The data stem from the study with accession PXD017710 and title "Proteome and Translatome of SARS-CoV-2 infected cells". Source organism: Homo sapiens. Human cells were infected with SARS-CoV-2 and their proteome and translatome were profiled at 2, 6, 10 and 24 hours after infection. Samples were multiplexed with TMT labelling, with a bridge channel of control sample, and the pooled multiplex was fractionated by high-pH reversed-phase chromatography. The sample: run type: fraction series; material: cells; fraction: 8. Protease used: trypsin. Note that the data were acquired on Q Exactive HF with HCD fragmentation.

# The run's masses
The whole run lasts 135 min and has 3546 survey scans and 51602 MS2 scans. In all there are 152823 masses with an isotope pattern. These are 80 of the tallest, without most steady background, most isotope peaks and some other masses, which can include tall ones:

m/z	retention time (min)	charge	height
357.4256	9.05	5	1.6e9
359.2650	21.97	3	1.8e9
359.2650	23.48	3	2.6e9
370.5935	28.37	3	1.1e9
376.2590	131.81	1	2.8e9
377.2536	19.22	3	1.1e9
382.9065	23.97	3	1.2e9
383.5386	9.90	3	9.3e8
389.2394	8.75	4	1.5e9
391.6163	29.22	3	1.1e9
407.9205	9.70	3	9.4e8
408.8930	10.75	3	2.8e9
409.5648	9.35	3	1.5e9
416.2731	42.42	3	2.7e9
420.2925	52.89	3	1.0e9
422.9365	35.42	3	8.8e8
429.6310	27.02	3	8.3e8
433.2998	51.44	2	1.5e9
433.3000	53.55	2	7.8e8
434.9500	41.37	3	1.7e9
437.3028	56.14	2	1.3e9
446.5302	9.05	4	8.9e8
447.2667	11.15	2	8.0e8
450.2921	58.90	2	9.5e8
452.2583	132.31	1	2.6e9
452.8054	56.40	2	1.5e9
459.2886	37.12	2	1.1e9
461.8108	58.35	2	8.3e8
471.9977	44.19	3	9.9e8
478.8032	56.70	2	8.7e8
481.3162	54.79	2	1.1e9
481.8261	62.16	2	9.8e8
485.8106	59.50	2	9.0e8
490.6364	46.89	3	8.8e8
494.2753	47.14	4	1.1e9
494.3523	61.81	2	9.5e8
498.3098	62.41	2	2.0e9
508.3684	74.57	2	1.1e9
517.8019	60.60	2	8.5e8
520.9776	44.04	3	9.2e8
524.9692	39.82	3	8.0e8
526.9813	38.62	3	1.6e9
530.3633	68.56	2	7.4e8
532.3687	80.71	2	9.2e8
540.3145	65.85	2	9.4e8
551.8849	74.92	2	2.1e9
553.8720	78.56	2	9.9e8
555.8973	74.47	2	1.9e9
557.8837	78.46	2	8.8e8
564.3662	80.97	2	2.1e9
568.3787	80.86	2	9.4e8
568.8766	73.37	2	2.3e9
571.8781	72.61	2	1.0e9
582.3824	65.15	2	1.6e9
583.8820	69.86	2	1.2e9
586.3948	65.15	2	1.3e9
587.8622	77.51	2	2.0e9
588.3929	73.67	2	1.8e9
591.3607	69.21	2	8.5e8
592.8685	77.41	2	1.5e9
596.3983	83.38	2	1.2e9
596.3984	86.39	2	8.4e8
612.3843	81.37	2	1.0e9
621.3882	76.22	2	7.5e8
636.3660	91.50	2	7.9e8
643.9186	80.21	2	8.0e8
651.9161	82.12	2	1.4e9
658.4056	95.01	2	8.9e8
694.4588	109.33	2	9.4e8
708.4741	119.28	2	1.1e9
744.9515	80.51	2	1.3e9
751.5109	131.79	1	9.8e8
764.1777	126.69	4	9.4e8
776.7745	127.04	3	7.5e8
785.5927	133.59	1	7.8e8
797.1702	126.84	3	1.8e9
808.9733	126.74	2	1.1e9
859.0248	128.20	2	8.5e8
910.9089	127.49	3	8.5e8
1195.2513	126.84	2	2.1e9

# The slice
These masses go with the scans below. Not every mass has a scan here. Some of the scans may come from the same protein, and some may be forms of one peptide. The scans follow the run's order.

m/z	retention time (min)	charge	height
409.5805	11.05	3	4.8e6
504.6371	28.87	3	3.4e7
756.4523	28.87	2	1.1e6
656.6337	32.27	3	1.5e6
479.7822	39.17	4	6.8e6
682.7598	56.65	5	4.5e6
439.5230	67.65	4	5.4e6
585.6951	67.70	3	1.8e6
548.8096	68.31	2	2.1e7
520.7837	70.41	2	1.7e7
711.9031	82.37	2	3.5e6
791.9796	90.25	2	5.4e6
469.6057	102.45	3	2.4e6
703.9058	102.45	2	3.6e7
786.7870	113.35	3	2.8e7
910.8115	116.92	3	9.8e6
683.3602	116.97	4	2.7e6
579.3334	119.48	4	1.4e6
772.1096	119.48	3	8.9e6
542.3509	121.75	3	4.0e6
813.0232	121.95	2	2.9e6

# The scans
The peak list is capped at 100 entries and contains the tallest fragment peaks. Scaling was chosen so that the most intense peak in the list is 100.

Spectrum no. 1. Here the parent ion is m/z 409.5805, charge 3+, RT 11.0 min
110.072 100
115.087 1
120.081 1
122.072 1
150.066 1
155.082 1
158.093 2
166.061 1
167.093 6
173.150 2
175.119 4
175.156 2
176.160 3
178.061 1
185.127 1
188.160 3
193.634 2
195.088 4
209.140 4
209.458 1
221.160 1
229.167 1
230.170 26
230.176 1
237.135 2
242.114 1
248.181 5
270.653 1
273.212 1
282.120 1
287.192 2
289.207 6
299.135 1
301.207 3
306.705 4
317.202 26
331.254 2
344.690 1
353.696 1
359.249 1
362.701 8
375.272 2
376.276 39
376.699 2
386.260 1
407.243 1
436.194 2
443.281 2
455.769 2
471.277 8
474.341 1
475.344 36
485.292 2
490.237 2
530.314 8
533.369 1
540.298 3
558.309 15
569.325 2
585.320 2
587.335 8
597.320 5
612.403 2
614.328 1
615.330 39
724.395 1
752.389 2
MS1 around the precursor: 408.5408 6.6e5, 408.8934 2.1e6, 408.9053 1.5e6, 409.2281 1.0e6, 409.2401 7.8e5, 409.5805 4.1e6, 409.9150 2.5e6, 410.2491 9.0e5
Peaks accounted for: y1 376.276, y2 475.344, y3 612.403, y3 2+ 306.705, y6 2+ 407.243, y7 2+ 455.769, b1 317.202, b3 471.277, b4 558.309, b5 615.330, b6 752.389, b6 2+ 376.699, y1-NH3 359.249, b4-H2O 540.298, b5-H2O 597.320, a1 289.207, a2 386.260, a3 443.281, a4 530.314, a5 587.335, a6 724.395, int(PG) 155.082, int(GH-CO) 167.093, int(GH) 195.088, int(HV-CO) 209.140, int(HV) 237.135, int(PGS) 242.114, int(SGH) 282.120, int(PGSG) 299.135, int(PGSGH) 436.194, immonium H 110.072, tag ion 230.170
First choice: [+229.1629]-SPGSGHVK[+229.1629]
How sure: firm, 99%
From: Tripartite motif-containing protein 2 (TRIM2, Q9C040)

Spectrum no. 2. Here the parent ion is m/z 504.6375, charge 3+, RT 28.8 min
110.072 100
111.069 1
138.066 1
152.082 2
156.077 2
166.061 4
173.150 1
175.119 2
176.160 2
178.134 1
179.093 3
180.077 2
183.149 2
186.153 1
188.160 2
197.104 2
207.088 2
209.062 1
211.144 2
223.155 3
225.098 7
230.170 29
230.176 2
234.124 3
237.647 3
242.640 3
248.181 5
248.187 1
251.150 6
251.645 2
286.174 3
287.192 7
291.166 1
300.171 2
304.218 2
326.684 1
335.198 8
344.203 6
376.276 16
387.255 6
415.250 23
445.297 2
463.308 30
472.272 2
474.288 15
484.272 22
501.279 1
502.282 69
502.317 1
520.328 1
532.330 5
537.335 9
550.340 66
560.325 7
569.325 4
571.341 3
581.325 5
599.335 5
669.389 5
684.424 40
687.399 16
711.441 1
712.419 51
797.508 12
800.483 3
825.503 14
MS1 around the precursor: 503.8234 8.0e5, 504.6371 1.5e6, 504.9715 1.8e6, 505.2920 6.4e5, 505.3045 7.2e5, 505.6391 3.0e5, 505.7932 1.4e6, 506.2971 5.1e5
Peaks accounted for: y1 376.276, y2 463.308, y3 550.340, y4 687.399, y4 2+ 344.203, y5 800.483, b1 287.192, b2 415.250, b3 502.282, b4 599.335, b5 712.419, b6 825.503, y2-H2O 445.297, y2-H2O 2+ 223.155, y3-H2O 532.330, y4-H2O 669.389, y4-H2O 2+ 335.198, b3-H2O 484.272, b4-H2O 581.325, a2 387.255, a3 474.288, a4 571.341, a5 684.424, a6 797.508, int(PL-CO) 183.149, int(HS-CO) 197.104, int(HS-H2O) 207.088, int(PL) 211.144, int(HS) 225.098, int(LH) 251.150, immonium H 110.072, tag ion 230.170
First choice: [+229.1629]-GQSPLLHSSK[+229.1629]
How sure: firm, 99%
From: Unconventional myosin-XVIIIa (MYO18A, Q92614)

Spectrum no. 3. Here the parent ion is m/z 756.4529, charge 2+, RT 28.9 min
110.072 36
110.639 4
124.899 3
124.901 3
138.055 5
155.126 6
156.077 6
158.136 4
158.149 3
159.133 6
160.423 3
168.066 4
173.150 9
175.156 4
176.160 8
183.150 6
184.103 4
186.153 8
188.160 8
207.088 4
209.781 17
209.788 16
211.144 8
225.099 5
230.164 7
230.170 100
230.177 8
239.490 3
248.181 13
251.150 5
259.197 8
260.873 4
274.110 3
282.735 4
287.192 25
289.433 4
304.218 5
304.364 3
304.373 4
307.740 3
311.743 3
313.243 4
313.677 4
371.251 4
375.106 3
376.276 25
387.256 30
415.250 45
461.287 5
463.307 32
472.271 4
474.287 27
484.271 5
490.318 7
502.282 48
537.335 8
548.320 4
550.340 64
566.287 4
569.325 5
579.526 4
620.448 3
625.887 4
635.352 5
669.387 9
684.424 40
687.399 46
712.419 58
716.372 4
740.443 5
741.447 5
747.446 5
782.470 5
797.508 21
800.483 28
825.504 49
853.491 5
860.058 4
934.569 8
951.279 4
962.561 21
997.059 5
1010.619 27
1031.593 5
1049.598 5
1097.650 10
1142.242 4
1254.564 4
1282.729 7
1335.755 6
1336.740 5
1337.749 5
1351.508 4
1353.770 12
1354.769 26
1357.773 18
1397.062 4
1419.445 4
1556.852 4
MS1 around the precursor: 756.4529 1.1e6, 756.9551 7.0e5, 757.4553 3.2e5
The same neutral mass as scan 2, at another charge and at about the same time. Shared peaks include that scan's b3, b5, b6, y1, y2, y3, y4 and y5.
Peaks accounted for: y1 376.276, y2 463.307, y3 550.340, y4 687.399, y5 800.483, y7 1010.619, y8 1097.650, b1 287.192, b2 415.250, b3 502.282, b5 712.419, b6 825.504, b7 962.561, b8 1049.598, y4-H2O 669.387, y5-H2O 782.470, b3-H2O 484.271, b8-H2O 1031.593, a1 259.197, a2 387.256, a3 474.287, a5 684.424, a6 797.508, a7 934.569, prec-H2O 2+ 747.446, int(PL-CO) 183.150, int(HS-H2O) 207.088, int(PL) 211.144, int(HS) 225.099, int(LH) 251.150, int(PLLH) 461.287, int(PLLHS) 548.320, int(PLLHSS) 635.352, immonium H 110.072, tag ion 230.170
First choice: [+229.1629]-GQSPLLHSSK[+229.1629]
How sure: firm, 99%
From: Unconventional myosin-XVIIIa (MYO18A, Q92614)

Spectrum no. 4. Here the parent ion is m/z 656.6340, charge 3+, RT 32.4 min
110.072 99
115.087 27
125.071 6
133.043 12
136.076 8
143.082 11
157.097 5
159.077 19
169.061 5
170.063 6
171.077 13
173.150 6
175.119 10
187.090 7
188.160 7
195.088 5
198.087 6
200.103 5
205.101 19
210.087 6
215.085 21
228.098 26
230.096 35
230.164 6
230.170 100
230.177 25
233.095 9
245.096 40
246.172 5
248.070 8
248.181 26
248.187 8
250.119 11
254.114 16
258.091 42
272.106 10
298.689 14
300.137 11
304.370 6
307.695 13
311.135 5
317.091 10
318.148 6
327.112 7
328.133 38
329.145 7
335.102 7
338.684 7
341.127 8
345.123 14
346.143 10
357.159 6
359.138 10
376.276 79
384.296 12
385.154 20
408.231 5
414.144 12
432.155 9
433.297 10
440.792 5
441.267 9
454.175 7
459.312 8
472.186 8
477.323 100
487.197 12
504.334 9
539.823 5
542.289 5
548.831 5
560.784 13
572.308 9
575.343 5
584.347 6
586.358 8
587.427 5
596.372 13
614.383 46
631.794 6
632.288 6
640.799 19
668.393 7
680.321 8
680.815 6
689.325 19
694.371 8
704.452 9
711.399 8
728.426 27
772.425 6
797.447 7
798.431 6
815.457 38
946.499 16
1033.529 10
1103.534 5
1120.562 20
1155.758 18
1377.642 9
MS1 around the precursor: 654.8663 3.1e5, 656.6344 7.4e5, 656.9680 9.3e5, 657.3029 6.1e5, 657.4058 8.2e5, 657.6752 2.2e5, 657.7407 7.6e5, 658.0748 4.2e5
Peaks accounted for: y1 376.276, y2 477.323, y3 614.383, y3 2+ 307.695, y4 728.426, y5 815.457, y5 2+ 408.231, y6 946.499, y7 1033.529, y8 1120.562, y8 2+ 560.784, y9 2+ 640.799, y10 1377.642, y10 2+ 689.325, b2 245.096, b3 346.143, y2-H2O 459.312, y3-H2O 596.372, y3-H2O 2+ 298.689, y4-NH3 711.399, y5-H2O 797.447, y5-NH3 798.431, y8-NH3 1103.534, y9-H2O 2+ 631.794, y9-NH3 2+ 632.288, y10-H2O 2+ 680.321, y10-NH3 2+ 680.815, b3-H2O 328.133, b4-H2O 385.154, b5-H2O 472.186, a3 318.148, int(TG) 159.077, int(MT-CO) 205.101, int(MT-H2O) 215.085, int(PC[+57.0215]-CO) 230.096, int(MT) 233.095, int(C[+57.0215]S) 248.070, int(PC[+57.0215]) 258.091, int(C[+57.0215]SS-H2O) 317.091, int(PC[+57.0215]S-H2O) 327.112, int(C[+57.0215]SS) 335.102, int(TPC[+57.0215]-H2O) 341.127, int(PC[+57.0215]S) 345.123, int(TPC[+57.0215]) 359.138, int(PC[+57.0215]SS) 432.155, immonium H 110.072, immonium C(cam) 133.043, tag ion 230.170
First choice: [+42.0106]-AMTGSTPC[+57.0215]SSMSNHTK[+229.1629]
How sure: firm, 99%
From: Serine/threonine-protein kinase 38 (STK38, Q15208)

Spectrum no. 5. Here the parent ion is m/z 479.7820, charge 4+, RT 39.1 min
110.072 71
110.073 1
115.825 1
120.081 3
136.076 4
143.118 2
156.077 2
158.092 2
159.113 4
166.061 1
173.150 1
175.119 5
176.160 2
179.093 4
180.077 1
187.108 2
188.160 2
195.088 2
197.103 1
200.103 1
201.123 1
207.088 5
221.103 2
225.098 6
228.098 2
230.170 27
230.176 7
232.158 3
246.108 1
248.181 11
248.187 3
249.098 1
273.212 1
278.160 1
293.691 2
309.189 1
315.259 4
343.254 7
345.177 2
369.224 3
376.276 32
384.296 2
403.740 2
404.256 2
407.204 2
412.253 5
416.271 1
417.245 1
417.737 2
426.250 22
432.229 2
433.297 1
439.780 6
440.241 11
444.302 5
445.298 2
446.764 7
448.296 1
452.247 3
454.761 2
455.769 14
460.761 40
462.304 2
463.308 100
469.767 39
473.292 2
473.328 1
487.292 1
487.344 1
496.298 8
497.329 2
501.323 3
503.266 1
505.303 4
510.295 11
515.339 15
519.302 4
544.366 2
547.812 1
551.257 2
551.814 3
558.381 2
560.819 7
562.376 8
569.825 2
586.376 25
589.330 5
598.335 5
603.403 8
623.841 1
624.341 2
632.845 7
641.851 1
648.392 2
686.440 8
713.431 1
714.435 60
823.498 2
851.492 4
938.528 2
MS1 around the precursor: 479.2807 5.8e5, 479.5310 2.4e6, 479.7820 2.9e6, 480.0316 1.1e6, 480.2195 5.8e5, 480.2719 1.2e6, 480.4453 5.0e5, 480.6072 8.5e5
Peaks accounted for: y1 376.276, y2 463.308, y2 2+ 232.158, y3 562.376, b1 343.254, b2 444.302, b3 515.339, b4 586.376, b5 714.435, b6 851.492, b6 2+ 426.250, b7 938.528, b7 2+ 469.767, b8 2+ 519.302, b9 2+ 569.825, b10 2+ 598.335, b11 2+ 641.851, y2-H2O 445.298, y3-H2O 544.366, b3-H2O 497.329, b6-H2O 2+ 417.245, b6-NH3 2+ 417.737, b7-H2O 2+ 460.761, b8-H2O 2+ 510.295, b9-H2O 2+ 560.819, b10-H2O 2+ 589.330, b11-H2O 2+ 632.845, a1 315.259, a3 487.344, a4 558.381, a5 686.440, a6 823.498, int(SV-CO) 159.113, int(SV) 187.108, int(HS-CO) 197.103, int(AQ) 200.103, int(VT) 201.123, int(HS-H2O) 207.088, int(HS) 225.098, int(TGS-H2O) 228.098, int(TGS) 246.108, int(SVTG) 345.177, immonium H 110.072, tag ion 230.170
First choice: [+229.1629]-ITAAQHSVTGSAVSK[+229.1629] isolated at M+1
How sure: firm, 99%
From: Phosphatidylinositol-binding clathrin assembly protein (PICALM, Q13492)

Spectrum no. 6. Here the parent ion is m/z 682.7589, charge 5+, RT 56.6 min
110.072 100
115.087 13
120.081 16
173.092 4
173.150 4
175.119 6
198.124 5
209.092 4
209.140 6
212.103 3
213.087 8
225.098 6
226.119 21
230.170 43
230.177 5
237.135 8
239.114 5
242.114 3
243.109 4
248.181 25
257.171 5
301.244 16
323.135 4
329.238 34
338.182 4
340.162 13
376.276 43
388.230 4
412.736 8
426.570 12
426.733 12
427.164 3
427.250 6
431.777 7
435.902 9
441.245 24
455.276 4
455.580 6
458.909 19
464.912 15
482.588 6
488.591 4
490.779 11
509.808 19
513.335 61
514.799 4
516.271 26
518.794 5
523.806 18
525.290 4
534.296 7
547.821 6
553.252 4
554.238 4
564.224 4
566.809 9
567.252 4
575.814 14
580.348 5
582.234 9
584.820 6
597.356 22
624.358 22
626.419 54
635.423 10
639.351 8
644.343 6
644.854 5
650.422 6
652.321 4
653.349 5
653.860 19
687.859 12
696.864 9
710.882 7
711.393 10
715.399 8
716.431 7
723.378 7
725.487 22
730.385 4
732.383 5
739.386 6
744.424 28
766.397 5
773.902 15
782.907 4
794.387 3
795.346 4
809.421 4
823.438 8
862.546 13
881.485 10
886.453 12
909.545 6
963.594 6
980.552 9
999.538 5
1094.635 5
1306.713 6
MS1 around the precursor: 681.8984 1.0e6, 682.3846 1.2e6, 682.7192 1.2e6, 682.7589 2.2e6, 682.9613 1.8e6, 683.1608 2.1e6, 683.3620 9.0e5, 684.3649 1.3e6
Peaks accounted for: y1 376.276, y2 513.335, y2 2+ 257.171, y3 626.419, y4 725.487, y5 862.546, y5 2+ 431.777, y6 963.594, y7 1094.635, y7 2+ 547.821, y9 1306.713, y9 2+ 653.860, y10 2+ 710.882, y12 2+ 823.438, b1 329.238, b4 597.356, b5 744.424, b6 881.485, b6 2+ 441.245, b7 980.552, b7 2+ 490.779, b8 2+ 534.296, b9 2+ 584.820, b10 2+ 653.349, b10 3+ 435.902, b11 2+ 696.864, b11 3+ 464.912, b12 2+ 732.383, b12 3+ 488.591, b13 2+ 782.907, y9-H2O 2+ 644.854, y11-NH3 2+ 766.397, b8-H2O 2+ 525.290, b9-H2O 2+ 575.814, b10-H2O 2+ 644.343, b11-H2O 2+ 687.859, b12-H2O 2+ 723.378, b13-H2O 2+ 773.902, b14-H2O 2+ 809.421, a1 301.244, a5 716.431, int(AT) 173.092, int(QP-CO) 198.124, int(HV-CO) 209.140, int(NP) 212.103, int(PD) 213.087, int(HS) 225.098, int(QP) 226.119, int(HV) 237.135, int(TH) 239.114, int(QN) 243.109, int(THV) 338.182, int(PQN) 340.162, int(PGNFH) 553.252, int(PDMTH) 582.234, int(PGNFHV) 652.321, immonium H 110.072, immonium F 120.081, tag ion 230.170
First choice: [+229.1629]-VPGNFHVSTHSATAQPQNPDMTHVIHK[+229.1629] isolated at M+1
How sure: good, 95%
From: Endoplasmic reticulum-Golgi intermediate compartment protein 1 (ERGIC1, Q969X5)

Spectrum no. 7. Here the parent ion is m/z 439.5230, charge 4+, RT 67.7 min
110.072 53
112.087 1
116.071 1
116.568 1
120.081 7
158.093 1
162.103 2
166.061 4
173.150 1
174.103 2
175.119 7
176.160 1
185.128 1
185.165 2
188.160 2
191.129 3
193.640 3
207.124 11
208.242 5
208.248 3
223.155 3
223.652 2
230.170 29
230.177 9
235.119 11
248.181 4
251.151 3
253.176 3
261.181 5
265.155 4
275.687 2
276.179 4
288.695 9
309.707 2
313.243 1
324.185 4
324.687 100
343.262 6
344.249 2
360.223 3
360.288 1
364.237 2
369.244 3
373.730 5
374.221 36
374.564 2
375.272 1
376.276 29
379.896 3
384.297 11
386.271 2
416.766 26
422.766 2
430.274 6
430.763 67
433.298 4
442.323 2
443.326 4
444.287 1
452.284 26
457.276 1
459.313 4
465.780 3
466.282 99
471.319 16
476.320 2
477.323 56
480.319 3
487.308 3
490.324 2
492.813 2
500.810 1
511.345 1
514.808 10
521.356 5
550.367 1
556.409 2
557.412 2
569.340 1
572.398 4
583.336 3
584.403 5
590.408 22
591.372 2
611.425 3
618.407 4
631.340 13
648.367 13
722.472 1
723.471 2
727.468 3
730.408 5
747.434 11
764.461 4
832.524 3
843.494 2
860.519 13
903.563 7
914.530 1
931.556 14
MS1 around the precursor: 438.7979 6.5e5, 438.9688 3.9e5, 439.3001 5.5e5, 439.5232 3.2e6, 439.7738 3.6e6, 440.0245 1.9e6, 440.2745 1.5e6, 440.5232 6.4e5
Peaks accounted for: y1 376.276, y2 477.323, y3 590.408, y4 727.468, y4 2+ 364.237, y10 3+ 457.276, b1 386.271, b1 2+ 193.640, b3 648.367, b3 2+ 324.687, b4 747.434, b4 2+ 374.221, b5 860.519, b5 2+ 430.763, b6 931.556, b6 2+ 466.282, b7 2+ 514.808, b8 2+ 583.336, y2-H2O 459.313, y3-H2O 572.398, b3-NH3 631.340, b4-NH3 730.408, b5-NH3 843.494, b6-NH3 914.530, a5 832.524, a6 903.563, int(LA) 185.128, int(PH-CO) 207.124, int(HL-CO) 223.155, int(PH) 235.119, int(HL) 251.151, immonium H 110.072, immonium R-NH3 112.087, immonium F 120.081, tag ion 230.170
First choice: [+229.1629]-RFDVLAPHLTK[+229.1629]
How sure: firm, 99%
From: Unconventional myosin-XVIIIa (MYO18A, Q92614)

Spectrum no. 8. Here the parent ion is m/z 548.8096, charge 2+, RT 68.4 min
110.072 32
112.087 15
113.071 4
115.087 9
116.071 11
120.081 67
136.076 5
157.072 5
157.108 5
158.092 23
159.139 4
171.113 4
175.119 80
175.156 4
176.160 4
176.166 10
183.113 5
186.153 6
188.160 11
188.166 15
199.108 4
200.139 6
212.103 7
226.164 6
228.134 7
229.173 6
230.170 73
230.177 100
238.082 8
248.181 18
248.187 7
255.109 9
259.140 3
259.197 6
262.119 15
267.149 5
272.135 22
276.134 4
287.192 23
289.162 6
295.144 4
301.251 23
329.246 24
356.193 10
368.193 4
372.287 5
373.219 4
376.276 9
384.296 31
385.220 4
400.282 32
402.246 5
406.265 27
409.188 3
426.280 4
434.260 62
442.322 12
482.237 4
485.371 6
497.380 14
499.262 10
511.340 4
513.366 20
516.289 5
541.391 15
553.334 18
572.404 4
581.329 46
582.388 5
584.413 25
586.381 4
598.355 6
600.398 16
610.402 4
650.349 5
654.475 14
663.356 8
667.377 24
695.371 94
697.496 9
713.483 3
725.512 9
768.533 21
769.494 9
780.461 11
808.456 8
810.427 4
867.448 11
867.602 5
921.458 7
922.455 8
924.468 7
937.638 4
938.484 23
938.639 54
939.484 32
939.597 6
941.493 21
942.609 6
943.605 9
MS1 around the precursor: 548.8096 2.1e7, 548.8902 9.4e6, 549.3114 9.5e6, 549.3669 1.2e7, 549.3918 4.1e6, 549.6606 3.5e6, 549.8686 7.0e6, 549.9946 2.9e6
Peaks accounted for: y1 175.119, y2 289.162, y3 402.246, y4 516.289, y5 663.356, y6 810.427, b1 287.192, b2 434.260, b3 581.329, b4 695.371, b5 808.456, y1-H2O 157.108, y1-NH3 158.092, y2-NH3 272.135, y3-NH3 385.220, y4-NH3 499.262, a1 259.197, a2 406.265, a3 553.334, a4 667.377, a5 780.461, int(FFN) 409.188, immonium R-NH3 112.087, immonium F 120.081, tag ion 230.170
First choice: [+229.1629]-GFFNLNR
How sure: firm, 99%
From: Unconventional myosin-XVIIIa (MYO18A, Q92614)

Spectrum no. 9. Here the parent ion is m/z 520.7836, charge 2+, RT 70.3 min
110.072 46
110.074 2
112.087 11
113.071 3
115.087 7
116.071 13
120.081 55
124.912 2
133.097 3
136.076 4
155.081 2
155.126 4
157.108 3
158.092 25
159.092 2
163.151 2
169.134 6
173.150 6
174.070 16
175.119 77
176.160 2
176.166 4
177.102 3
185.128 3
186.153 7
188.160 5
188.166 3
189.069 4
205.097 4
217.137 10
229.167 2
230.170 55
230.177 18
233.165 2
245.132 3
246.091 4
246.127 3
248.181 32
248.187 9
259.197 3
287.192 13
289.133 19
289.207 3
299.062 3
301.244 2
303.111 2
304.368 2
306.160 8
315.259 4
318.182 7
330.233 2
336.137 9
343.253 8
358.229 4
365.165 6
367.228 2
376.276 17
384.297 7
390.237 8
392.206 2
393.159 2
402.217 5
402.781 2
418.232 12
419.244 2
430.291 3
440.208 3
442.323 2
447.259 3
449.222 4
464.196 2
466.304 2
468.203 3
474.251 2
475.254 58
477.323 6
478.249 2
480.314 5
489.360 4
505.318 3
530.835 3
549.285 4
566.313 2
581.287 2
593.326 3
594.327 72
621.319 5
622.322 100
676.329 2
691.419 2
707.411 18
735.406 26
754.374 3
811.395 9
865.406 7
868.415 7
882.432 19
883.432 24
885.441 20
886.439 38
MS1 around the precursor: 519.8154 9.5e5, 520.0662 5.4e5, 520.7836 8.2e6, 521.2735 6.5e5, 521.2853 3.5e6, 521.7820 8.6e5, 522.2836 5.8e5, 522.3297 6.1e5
Peaks accounted for: y1 175.119, y2 306.160, y3 419.244, y4 566.313, y6 754.374, b1 287.192, b2 418.232, b3 475.254, b4 622.322, b5 735.406, y1-H2O 157.108, y1-NH3 158.092, y2-NH3 289.133, y3-NH3 402.217, y4-NH3 549.285, a1 259.197, a2 390.237, a3 447.259, a4 594.327, a5 707.411, int(GFL) 318.182, int(MGF) 336.137, int(MGFL) 449.222, immonium R-NH3 112.087, immonium F 120.081, tag ion 230.170
First choice: [+229.1629]-GMGFLMR
How sure: firm, 99%
From: Stalled ribosome sensor GCN1 (GCN1, Q92616)

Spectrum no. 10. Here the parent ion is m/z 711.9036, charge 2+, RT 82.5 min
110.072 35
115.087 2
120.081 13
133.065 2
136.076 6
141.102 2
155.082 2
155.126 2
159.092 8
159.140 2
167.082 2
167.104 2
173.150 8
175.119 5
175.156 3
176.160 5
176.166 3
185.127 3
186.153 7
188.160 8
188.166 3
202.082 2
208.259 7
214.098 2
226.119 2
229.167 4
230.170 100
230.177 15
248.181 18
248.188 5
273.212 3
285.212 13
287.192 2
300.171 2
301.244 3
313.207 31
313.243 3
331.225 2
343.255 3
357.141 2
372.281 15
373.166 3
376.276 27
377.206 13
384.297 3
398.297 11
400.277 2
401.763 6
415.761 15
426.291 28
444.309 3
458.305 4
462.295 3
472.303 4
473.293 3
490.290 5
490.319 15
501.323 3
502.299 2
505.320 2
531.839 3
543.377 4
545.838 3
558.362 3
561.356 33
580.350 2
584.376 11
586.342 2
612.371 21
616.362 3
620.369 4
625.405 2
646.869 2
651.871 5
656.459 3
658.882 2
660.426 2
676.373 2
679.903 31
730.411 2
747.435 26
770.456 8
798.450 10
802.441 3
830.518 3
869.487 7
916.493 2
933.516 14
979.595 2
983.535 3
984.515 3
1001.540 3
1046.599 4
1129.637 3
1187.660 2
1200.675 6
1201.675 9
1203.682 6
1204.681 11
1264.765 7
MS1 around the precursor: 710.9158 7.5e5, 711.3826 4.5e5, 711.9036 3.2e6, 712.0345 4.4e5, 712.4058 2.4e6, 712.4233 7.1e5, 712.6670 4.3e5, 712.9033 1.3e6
Peaks accounted for: y1 376.276, y2 490.319, y3 561.356, y4 747.435, y5 933.516, y6 1046.599, b1 377.206, b2 490.290, b3 676.373, y2-NH3 473.293, y4-NH3 730.411, y5-NH3 916.493, b2-CH4SO 426.291, b3-CH4SO 612.371, b4-CH4SO 798.450, b5-CH4SO 869.487, b6-CH4SO 983.535, a2 462.295, prec-CH4SO 2+ 679.903, immonium W 159.092, tag ion 230.170
First choice: [+229.1629]-M[+15.9949]IWWANK[+229.1629]
How sure: firm, 99%
From: Stalled ribosome sensor GCN1 (GCN1, Q92616)

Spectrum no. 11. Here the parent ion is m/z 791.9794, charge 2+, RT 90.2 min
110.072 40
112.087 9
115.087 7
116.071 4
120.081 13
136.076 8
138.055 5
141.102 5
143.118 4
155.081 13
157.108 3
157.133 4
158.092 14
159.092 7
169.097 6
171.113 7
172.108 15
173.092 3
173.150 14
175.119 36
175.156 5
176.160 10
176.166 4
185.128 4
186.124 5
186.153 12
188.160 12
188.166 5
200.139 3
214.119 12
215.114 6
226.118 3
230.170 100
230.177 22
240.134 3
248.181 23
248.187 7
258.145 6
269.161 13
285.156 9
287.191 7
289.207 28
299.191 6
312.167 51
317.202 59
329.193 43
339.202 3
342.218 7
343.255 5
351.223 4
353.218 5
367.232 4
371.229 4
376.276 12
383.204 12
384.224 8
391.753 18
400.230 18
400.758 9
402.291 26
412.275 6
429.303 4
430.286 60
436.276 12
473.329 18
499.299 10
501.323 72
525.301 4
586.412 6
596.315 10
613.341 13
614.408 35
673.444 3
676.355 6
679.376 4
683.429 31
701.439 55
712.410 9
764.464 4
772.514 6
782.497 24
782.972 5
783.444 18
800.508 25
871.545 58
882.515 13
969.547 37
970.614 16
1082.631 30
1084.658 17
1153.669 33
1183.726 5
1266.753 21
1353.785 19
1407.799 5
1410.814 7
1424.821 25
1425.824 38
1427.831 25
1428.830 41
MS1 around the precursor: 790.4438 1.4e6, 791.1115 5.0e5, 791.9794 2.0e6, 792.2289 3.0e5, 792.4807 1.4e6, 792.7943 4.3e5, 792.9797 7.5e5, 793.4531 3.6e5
Peaks accounted for: y1 175.119, y3 329.193, y4 400.230, y5 499.299, y6 613.341, y7 712.410, y8 783.444, y9 882.515, y10 969.547, y11 1082.631, y12 1153.669, y13 1266.753, b1 317.202, b2 430.286, b3 501.323, b4 614.408, b5 701.439, b6 800.508, b7 871.545, b8 970.614, b9 1084.658, b10 1183.726, y1-H2O 157.108, y1-NH3 158.092, y2-NH3 215.114, y3-NH3 312.167, y4-NH3 383.204, y6-NH3 596.315, b2-H2O 412.275, b5-H2O 683.429, b6-H2O 782.497, a1 289.207, a2 402.291, a3 473.329, a4 586.412, a5 673.444, a6 772.514, prec-H2O 2+ 782.972, int(AP-CO) 141.102, int(VA-CO) 143.118, int(PG) 155.081, int(LA-CO) 157.133, int(AP) 169.097, int(VA) 171.113, int(LA) 185.128, int(VN-CO) 186.124, int(VN) 214.119, int(APG) 226.118, int(SVA-H2O) 240.134, int(SVA) 258.145, int(AVN) 285.156, int(ALSV) 371.229, int(VAVN) 384.224, immonium R-NH3 112.087, tag ion 230.170
First choice: [+229.1629]-SLALSVAVNVAPGR
How sure: firm, 99%
From: Stalled ribosome sensor GCN1 (GCN1, Q92616)

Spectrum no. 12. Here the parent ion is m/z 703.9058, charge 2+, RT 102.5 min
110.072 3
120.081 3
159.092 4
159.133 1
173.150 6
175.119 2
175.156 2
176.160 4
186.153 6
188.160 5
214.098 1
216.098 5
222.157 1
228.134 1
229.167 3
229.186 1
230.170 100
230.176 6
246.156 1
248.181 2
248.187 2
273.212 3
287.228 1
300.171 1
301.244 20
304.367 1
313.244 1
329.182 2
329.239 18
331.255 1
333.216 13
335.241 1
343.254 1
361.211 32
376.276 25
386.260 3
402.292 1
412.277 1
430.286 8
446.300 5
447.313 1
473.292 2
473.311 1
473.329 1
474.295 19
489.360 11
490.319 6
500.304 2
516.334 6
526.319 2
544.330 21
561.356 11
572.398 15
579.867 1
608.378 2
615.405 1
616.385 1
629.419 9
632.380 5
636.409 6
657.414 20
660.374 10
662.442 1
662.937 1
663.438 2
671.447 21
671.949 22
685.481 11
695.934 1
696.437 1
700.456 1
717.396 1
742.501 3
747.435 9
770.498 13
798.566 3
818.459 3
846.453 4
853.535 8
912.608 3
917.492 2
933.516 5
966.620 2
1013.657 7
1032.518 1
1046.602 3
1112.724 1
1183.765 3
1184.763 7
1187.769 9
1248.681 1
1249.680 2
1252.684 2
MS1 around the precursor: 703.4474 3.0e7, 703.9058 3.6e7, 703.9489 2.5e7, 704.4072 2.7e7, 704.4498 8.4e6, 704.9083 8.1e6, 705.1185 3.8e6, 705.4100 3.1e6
Compared with scan 10, the neutral mass is about 16.00 Da lighter. Recurring here: that scan's y1, y2, y3, y4, y5 and y6. Moved by the same mass: that scan's b1 to 361.211, b2 to 474.295, b3 to 660.374.
Peaks accounted for: y1 376.276, y2 490.319, y3 561.356, y4 747.435, y5 933.516, y6 1046.602, b1 361.211, b2 474.295, b3 660.374, b4 846.453, b5 917.492, y2-NH3 473.292, y3-NH3 544.330, a1 333.216, a2 446.300, a3 632.380, a4 818.459, immonium W 159.092, tag ion 230.170
First choice: [+229.1629]-MIWWANK[+229.1629]
How sure: firm, 99%
From: Stalled ribosome sensor GCN1 (GCN1, Q92616)

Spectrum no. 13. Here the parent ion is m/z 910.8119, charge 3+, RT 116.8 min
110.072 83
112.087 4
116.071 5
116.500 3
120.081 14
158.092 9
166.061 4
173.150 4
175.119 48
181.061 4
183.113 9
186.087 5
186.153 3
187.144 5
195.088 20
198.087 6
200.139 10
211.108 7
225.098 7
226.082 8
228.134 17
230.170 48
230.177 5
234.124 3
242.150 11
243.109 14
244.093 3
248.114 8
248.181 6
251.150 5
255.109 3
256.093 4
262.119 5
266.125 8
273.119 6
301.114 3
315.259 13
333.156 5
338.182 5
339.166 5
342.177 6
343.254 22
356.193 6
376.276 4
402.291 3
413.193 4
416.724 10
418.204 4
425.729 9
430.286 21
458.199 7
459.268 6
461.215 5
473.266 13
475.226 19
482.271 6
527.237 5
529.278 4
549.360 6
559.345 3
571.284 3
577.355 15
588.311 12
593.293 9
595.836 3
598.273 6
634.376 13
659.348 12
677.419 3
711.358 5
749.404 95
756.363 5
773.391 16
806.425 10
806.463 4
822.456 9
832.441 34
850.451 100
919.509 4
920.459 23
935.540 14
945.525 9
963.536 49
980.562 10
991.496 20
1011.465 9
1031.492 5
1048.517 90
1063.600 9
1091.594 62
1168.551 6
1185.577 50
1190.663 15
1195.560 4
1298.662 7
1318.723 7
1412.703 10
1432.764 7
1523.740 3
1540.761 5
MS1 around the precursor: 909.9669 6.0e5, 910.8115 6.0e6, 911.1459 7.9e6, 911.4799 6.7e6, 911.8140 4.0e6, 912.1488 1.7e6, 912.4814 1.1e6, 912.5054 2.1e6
Peaks accounted for: y1 175.119, y4 418.204, y5 475.226, y6 588.311, y7 659.348, y8 773.391, y9 920.459, y10 991.496, y11 1048.517, y12 1185.577, y12 2+ 593.293, y13 1298.662, y14 1412.703, y15 1540.761, b1 343.254, b2 430.286, b3 577.355, b4 634.376, b5 749.404, b6 850.451, b7 963.536, b8 1091.594, b9 1190.663, b10 1318.723, b11 1432.764, y1-NH3 158.092, y2-NH3 273.119, y5-NH3 458.199, y6-NH3 571.284, y8-NH3 756.363, y11-NH3 1031.492, y12-NH3 1168.551, y15-NH3 1523.740, b3-H2O 559.345, b6-H2O 832.441, b7-H2O 945.525, a1 315.259, a2 402.291, a3 549.360, a6 822.456, a7 935.540, a8 1063.600, int(NA) 186.087, int(HG) 195.088, int(QV-CO) 200.139, int(QV) 228.134, int(FN-CO) 234.124, int(LQ) 242.150, int(QN) 243.109, int(GAD) 244.093, int(IH) 251.150, int(FN) 262.119, int(HGA) 266.125, int(GGAD) 301.114, int(AFN) 333.156, int(VQN) 342.177, int(QVQ) 356.193, int(HGAF) 413.193, immonium H 110.072, immonium R-NH3 112.087, immonium F 120.081, tag ion 230.170
First choice: [+229.1629]-LSFGDTLQVQNIHGAFNALGGADR
How sure: firm, 99%
From: Endoplasmic reticulum-Golgi intermediate compartment protein 1 (ERGIC1, Q969X5)

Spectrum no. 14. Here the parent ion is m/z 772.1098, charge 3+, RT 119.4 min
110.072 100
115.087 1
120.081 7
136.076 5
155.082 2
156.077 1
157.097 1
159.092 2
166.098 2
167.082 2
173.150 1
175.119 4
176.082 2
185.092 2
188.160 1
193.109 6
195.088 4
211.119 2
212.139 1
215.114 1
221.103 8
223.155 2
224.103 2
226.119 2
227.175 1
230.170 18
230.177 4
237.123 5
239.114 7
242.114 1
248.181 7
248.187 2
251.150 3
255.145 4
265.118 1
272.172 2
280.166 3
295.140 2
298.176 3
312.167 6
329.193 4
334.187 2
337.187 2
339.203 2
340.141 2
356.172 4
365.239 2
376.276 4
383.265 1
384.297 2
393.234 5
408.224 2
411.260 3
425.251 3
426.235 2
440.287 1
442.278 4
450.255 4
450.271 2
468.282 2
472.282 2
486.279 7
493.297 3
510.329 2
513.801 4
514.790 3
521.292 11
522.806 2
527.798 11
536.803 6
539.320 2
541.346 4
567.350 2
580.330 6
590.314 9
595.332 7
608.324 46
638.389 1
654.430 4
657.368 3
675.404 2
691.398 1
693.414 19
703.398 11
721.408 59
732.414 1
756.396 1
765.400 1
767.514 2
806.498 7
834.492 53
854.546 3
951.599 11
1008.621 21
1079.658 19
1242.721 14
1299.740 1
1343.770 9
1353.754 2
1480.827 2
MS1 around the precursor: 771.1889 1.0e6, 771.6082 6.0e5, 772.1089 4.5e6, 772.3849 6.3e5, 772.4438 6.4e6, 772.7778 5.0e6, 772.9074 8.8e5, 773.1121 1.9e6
Peaks accounted for: y1 175.119, y2 272.172, y3 329.193, y4 442.278, y5 541.346, y6 654.430, y7 767.514, y8 854.546, y9 951.599, y10 1008.621, y11 1079.658, y12 1242.721, y13 1343.770, y14 1480.827, b1 393.234, b2 450.255, b3 521.292, b4 608.324, b5 721.408, b6 834.492, b7 2+ 486.279, b8 2+ 536.803, y2-NH3 255.145, y3-NH3 312.167, y4-NH3 425.251, b4-H2O 590.314, b5-H2O 703.398, b8-H2O 2+ 527.798, b13-H2O 2+ 765.400, a1 365.239, a3 493.297, a4 580.330, a5 693.414, a6 806.498, int(GP) 155.082, int(PS-CO) 157.097, int(PS-H2O) 167.082, int(PS) 185.092, int(HT-CO) 211.119, int(HT-H2O) 221.103, int(LH-CO) 223.155, int(GPS-H2O) 224.103, int(AGP) 226.119, int(LL) 227.175, int(TY-CO) 237.123, int(HT) 239.114, int(GPS) 242.114, int(LH) 251.150, int(TY) 265.118, int(PSL-H2O) 280.166, int(PSL) 298.176, int(LVLG) 383.265, int(PSLL) 411.260, int(PSLLV) 510.329, immonium H 110.072, immonium Y 136.076, tag ion 230.170
First choice: [+229.1629]-YGASLLHTYAGPSLLVLGPR
How sure: firm, 99%
From: Unconventional myosin-XVIIIa (MYO18A, Q92614)

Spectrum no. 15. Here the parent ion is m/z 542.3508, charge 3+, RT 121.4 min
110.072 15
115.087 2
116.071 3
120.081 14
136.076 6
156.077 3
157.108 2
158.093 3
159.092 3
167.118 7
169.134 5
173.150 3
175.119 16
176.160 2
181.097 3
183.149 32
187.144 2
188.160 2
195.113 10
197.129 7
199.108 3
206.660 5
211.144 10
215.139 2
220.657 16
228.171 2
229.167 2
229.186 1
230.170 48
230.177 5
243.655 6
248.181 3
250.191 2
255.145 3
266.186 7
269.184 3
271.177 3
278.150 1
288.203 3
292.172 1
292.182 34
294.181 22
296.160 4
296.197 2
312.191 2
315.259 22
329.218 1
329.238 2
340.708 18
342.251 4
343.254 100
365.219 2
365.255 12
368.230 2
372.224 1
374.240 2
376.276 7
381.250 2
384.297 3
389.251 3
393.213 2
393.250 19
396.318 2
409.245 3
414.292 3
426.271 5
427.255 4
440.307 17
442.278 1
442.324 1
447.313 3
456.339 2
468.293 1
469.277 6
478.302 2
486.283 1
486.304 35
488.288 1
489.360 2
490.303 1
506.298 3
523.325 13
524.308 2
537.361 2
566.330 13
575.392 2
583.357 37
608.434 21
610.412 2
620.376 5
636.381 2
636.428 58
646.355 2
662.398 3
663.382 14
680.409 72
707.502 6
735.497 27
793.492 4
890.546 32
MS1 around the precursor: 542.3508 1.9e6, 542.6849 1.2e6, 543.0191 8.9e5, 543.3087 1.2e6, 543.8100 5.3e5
Peaks accounted for: y1 175.119, y2 288.203, y3 389.251, y4 486.304, y4 2+ 243.655, y5 583.357, y5 2+ 292.182, y6 680.409, y6 2+ 340.708, y7 793.492, y8 890.546, b1 343.254, b2 440.307, b3 537.361, b4 636.428, b5 735.497, y1-H2O 157.108, y1-NH3 158.093, y2-NH3 271.177, y3-NH3 372.224, y4-H2O 468.293, y4-NH3 469.277, y5-NH3 566.330, y6-H2O 662.398, y6-NH3 663.382, a1 315.259, a4 608.434, a5 707.502, int(PP-CO) 167.118, int(PV-CO) 169.134, int(PT-H2O) 181.097, int(PL-CO) 183.149, int(TL-CO) 187.144, int(PP) 195.113, int(PV) 197.129, int(PT) 199.108, int(PL) 211.144, int(TL) 215.139, int(PPT-H2O) 278.150, int(PPV) 294.181, int(PPT) 296.160, int(PVV) 296.197, int(PTL) 312.191, int(PPPT) 393.213, int(PPVV) 393.250, int(PPTL) 409.245, int(PPVVP) 490.303, int(PPPTL) 506.298, tag ion 230.170
First choice: [+229.1629]-LPPVVPLPPPTLR
How sure: firm, 99%
From: Unconventional myosin-XVIIIa (MYO18A, Q92614)

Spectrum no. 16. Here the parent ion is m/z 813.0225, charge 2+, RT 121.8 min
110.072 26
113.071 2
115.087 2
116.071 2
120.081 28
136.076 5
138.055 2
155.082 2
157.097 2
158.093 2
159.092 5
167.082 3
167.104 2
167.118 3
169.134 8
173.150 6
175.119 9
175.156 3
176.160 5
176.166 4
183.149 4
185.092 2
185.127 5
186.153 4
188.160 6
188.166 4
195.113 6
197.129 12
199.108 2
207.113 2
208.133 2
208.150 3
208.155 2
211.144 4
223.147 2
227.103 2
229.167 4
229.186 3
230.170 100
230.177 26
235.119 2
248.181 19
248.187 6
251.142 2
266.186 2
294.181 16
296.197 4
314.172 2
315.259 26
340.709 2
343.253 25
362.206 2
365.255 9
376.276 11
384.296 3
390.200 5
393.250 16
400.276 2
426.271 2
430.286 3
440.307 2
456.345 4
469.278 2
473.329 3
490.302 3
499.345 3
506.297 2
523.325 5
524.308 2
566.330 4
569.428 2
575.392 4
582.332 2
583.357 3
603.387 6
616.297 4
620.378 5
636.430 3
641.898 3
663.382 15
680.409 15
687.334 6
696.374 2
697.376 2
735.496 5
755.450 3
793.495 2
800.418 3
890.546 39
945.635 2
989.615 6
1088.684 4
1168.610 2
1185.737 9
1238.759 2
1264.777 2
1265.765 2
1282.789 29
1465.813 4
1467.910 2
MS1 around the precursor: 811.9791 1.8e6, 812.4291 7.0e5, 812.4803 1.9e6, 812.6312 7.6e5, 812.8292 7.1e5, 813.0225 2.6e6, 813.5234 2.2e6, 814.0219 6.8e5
Same neutral mass as scan 15, at another charge and at about the same time. Recurring here: that scan's b4, b5, y1, y5, y6, y6 2+, y7 and y8.
Peaks accounted for: y1 175.119, y5 583.357, y6 680.409, y6 2+ 340.709, y7 793.495, y8 890.546, y9 989.615, y10 1088.684, y11 1185.737, y12 1282.789, y12 2+ 641.898, b1 343.253, b2 440.307, b4 636.430, b5 735.496, b7 945.635, y1-NH3 158.093, y4-NH3 469.278, y5-NH3 566.330, y6-NH3 663.382, y12-H2O 1264.777, y12-NH3 1265.765, a1 315.259, int(PPV) 294.181, int(PVV) 296.197, int(PPVV) 393.250, int(PPVVP) 490.302, int(PPPTL) 506.297, int(PPVVPL) 603.387, tag ion 230.170
First choice: [+229.1629]-LPPVVPLPPPTLR
How sure: firm, 99%
From: Unconventional myosin-XVIIIa (MYO18A, Q92614)

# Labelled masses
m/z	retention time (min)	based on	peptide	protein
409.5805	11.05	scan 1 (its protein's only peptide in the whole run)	[+229.1629]-SPGSGHVK[+229.1629]	TRIM2 (rests on one peptide)
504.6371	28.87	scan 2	[+229.1629]-GQSPLLHSSK[+229.1629]	MYO18A
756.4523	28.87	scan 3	[+229.1629]-GQSPLLHSSK[+229.1629]	MYO18A
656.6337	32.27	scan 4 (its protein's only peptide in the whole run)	[+42.0106]-AMTGSTPC[+57.0215]SSMSNHTK[+229.1629]	STK38 (rests on one peptide)
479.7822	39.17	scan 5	[+229.1629]-ITAAQHSVTGSAVSK[+229.1629] isolated at M+1	PICALM
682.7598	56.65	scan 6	[+229.1629]-VPGNFHVSTHSATAQPQNPDMTHVIHK[+229.1629] isolated at M+1	ERGIC1
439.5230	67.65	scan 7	[+229.1629]-RFDVLAPHLTK[+229.1629]	MYO18A
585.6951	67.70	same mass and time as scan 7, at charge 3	[+229.1629]-RFDVLAPHLTK[+229.1629]	MYO18A
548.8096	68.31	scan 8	[+229.1629]-GFFNLNR	MYO18A
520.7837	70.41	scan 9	[+229.1629]-GMGFLMR	GCN1
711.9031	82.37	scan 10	[+229.1629]-M[+15.9949]IWWANK[+229.1629]	GCN1
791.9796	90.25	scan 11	[+229.1629]-SLALSVAVNVAPGR	GCN1
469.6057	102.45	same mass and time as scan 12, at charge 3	[+229.1629]-MIWWANK[+229.1629]	GCN1
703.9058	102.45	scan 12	[+229.1629]-MIWWANK[+229.1629]	GCN1
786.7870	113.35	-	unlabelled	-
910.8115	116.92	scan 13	[+229.1629]-LSFGDTLQVQNIHGAFNALGGADR	ERGIC1
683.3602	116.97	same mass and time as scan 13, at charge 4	[+229.1629]-LSFGDTLQVQNIHGAFNALGGADR	ERGIC1
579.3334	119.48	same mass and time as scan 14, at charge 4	[+229.1629]-YGASLLHTYAGPSLLVLGPR	MYO18A
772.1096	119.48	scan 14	[+229.1629]-YGASLLHTYAGPSLLVLGPR	MYO18A
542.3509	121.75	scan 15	[+229.1629]-LPPVVPLPPPTLR	MYO18A
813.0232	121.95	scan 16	[+229.1629]-LPPVVPLPPPTLR	MYO18A

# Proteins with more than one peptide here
- Scans 2, 3, 7, 8, 14, 15 and 16: 5 peptides of Unconventional myosin-XVIIIa (MYO18A, Q92614). These scans cover residues 44-50, 207-219, 429-448, 914-923 and 1124-1134 of its 2054 residues.
- Scans 6 and 13: 2 peptides of Endoplasmic reticulum-Golgi intermediate compartment protein 1 (ERGIC1, Q969X5). These scans cover residues 126-176 of its 290 residues.
- Scans 9, 10, 11 and 12: 3 peptides of Stalled ribosome sensor GCN1 (GCN1, Q92616). These scans cover residues 2486-2499, 2531-2537 and 2573-2579 of its 2671 residues.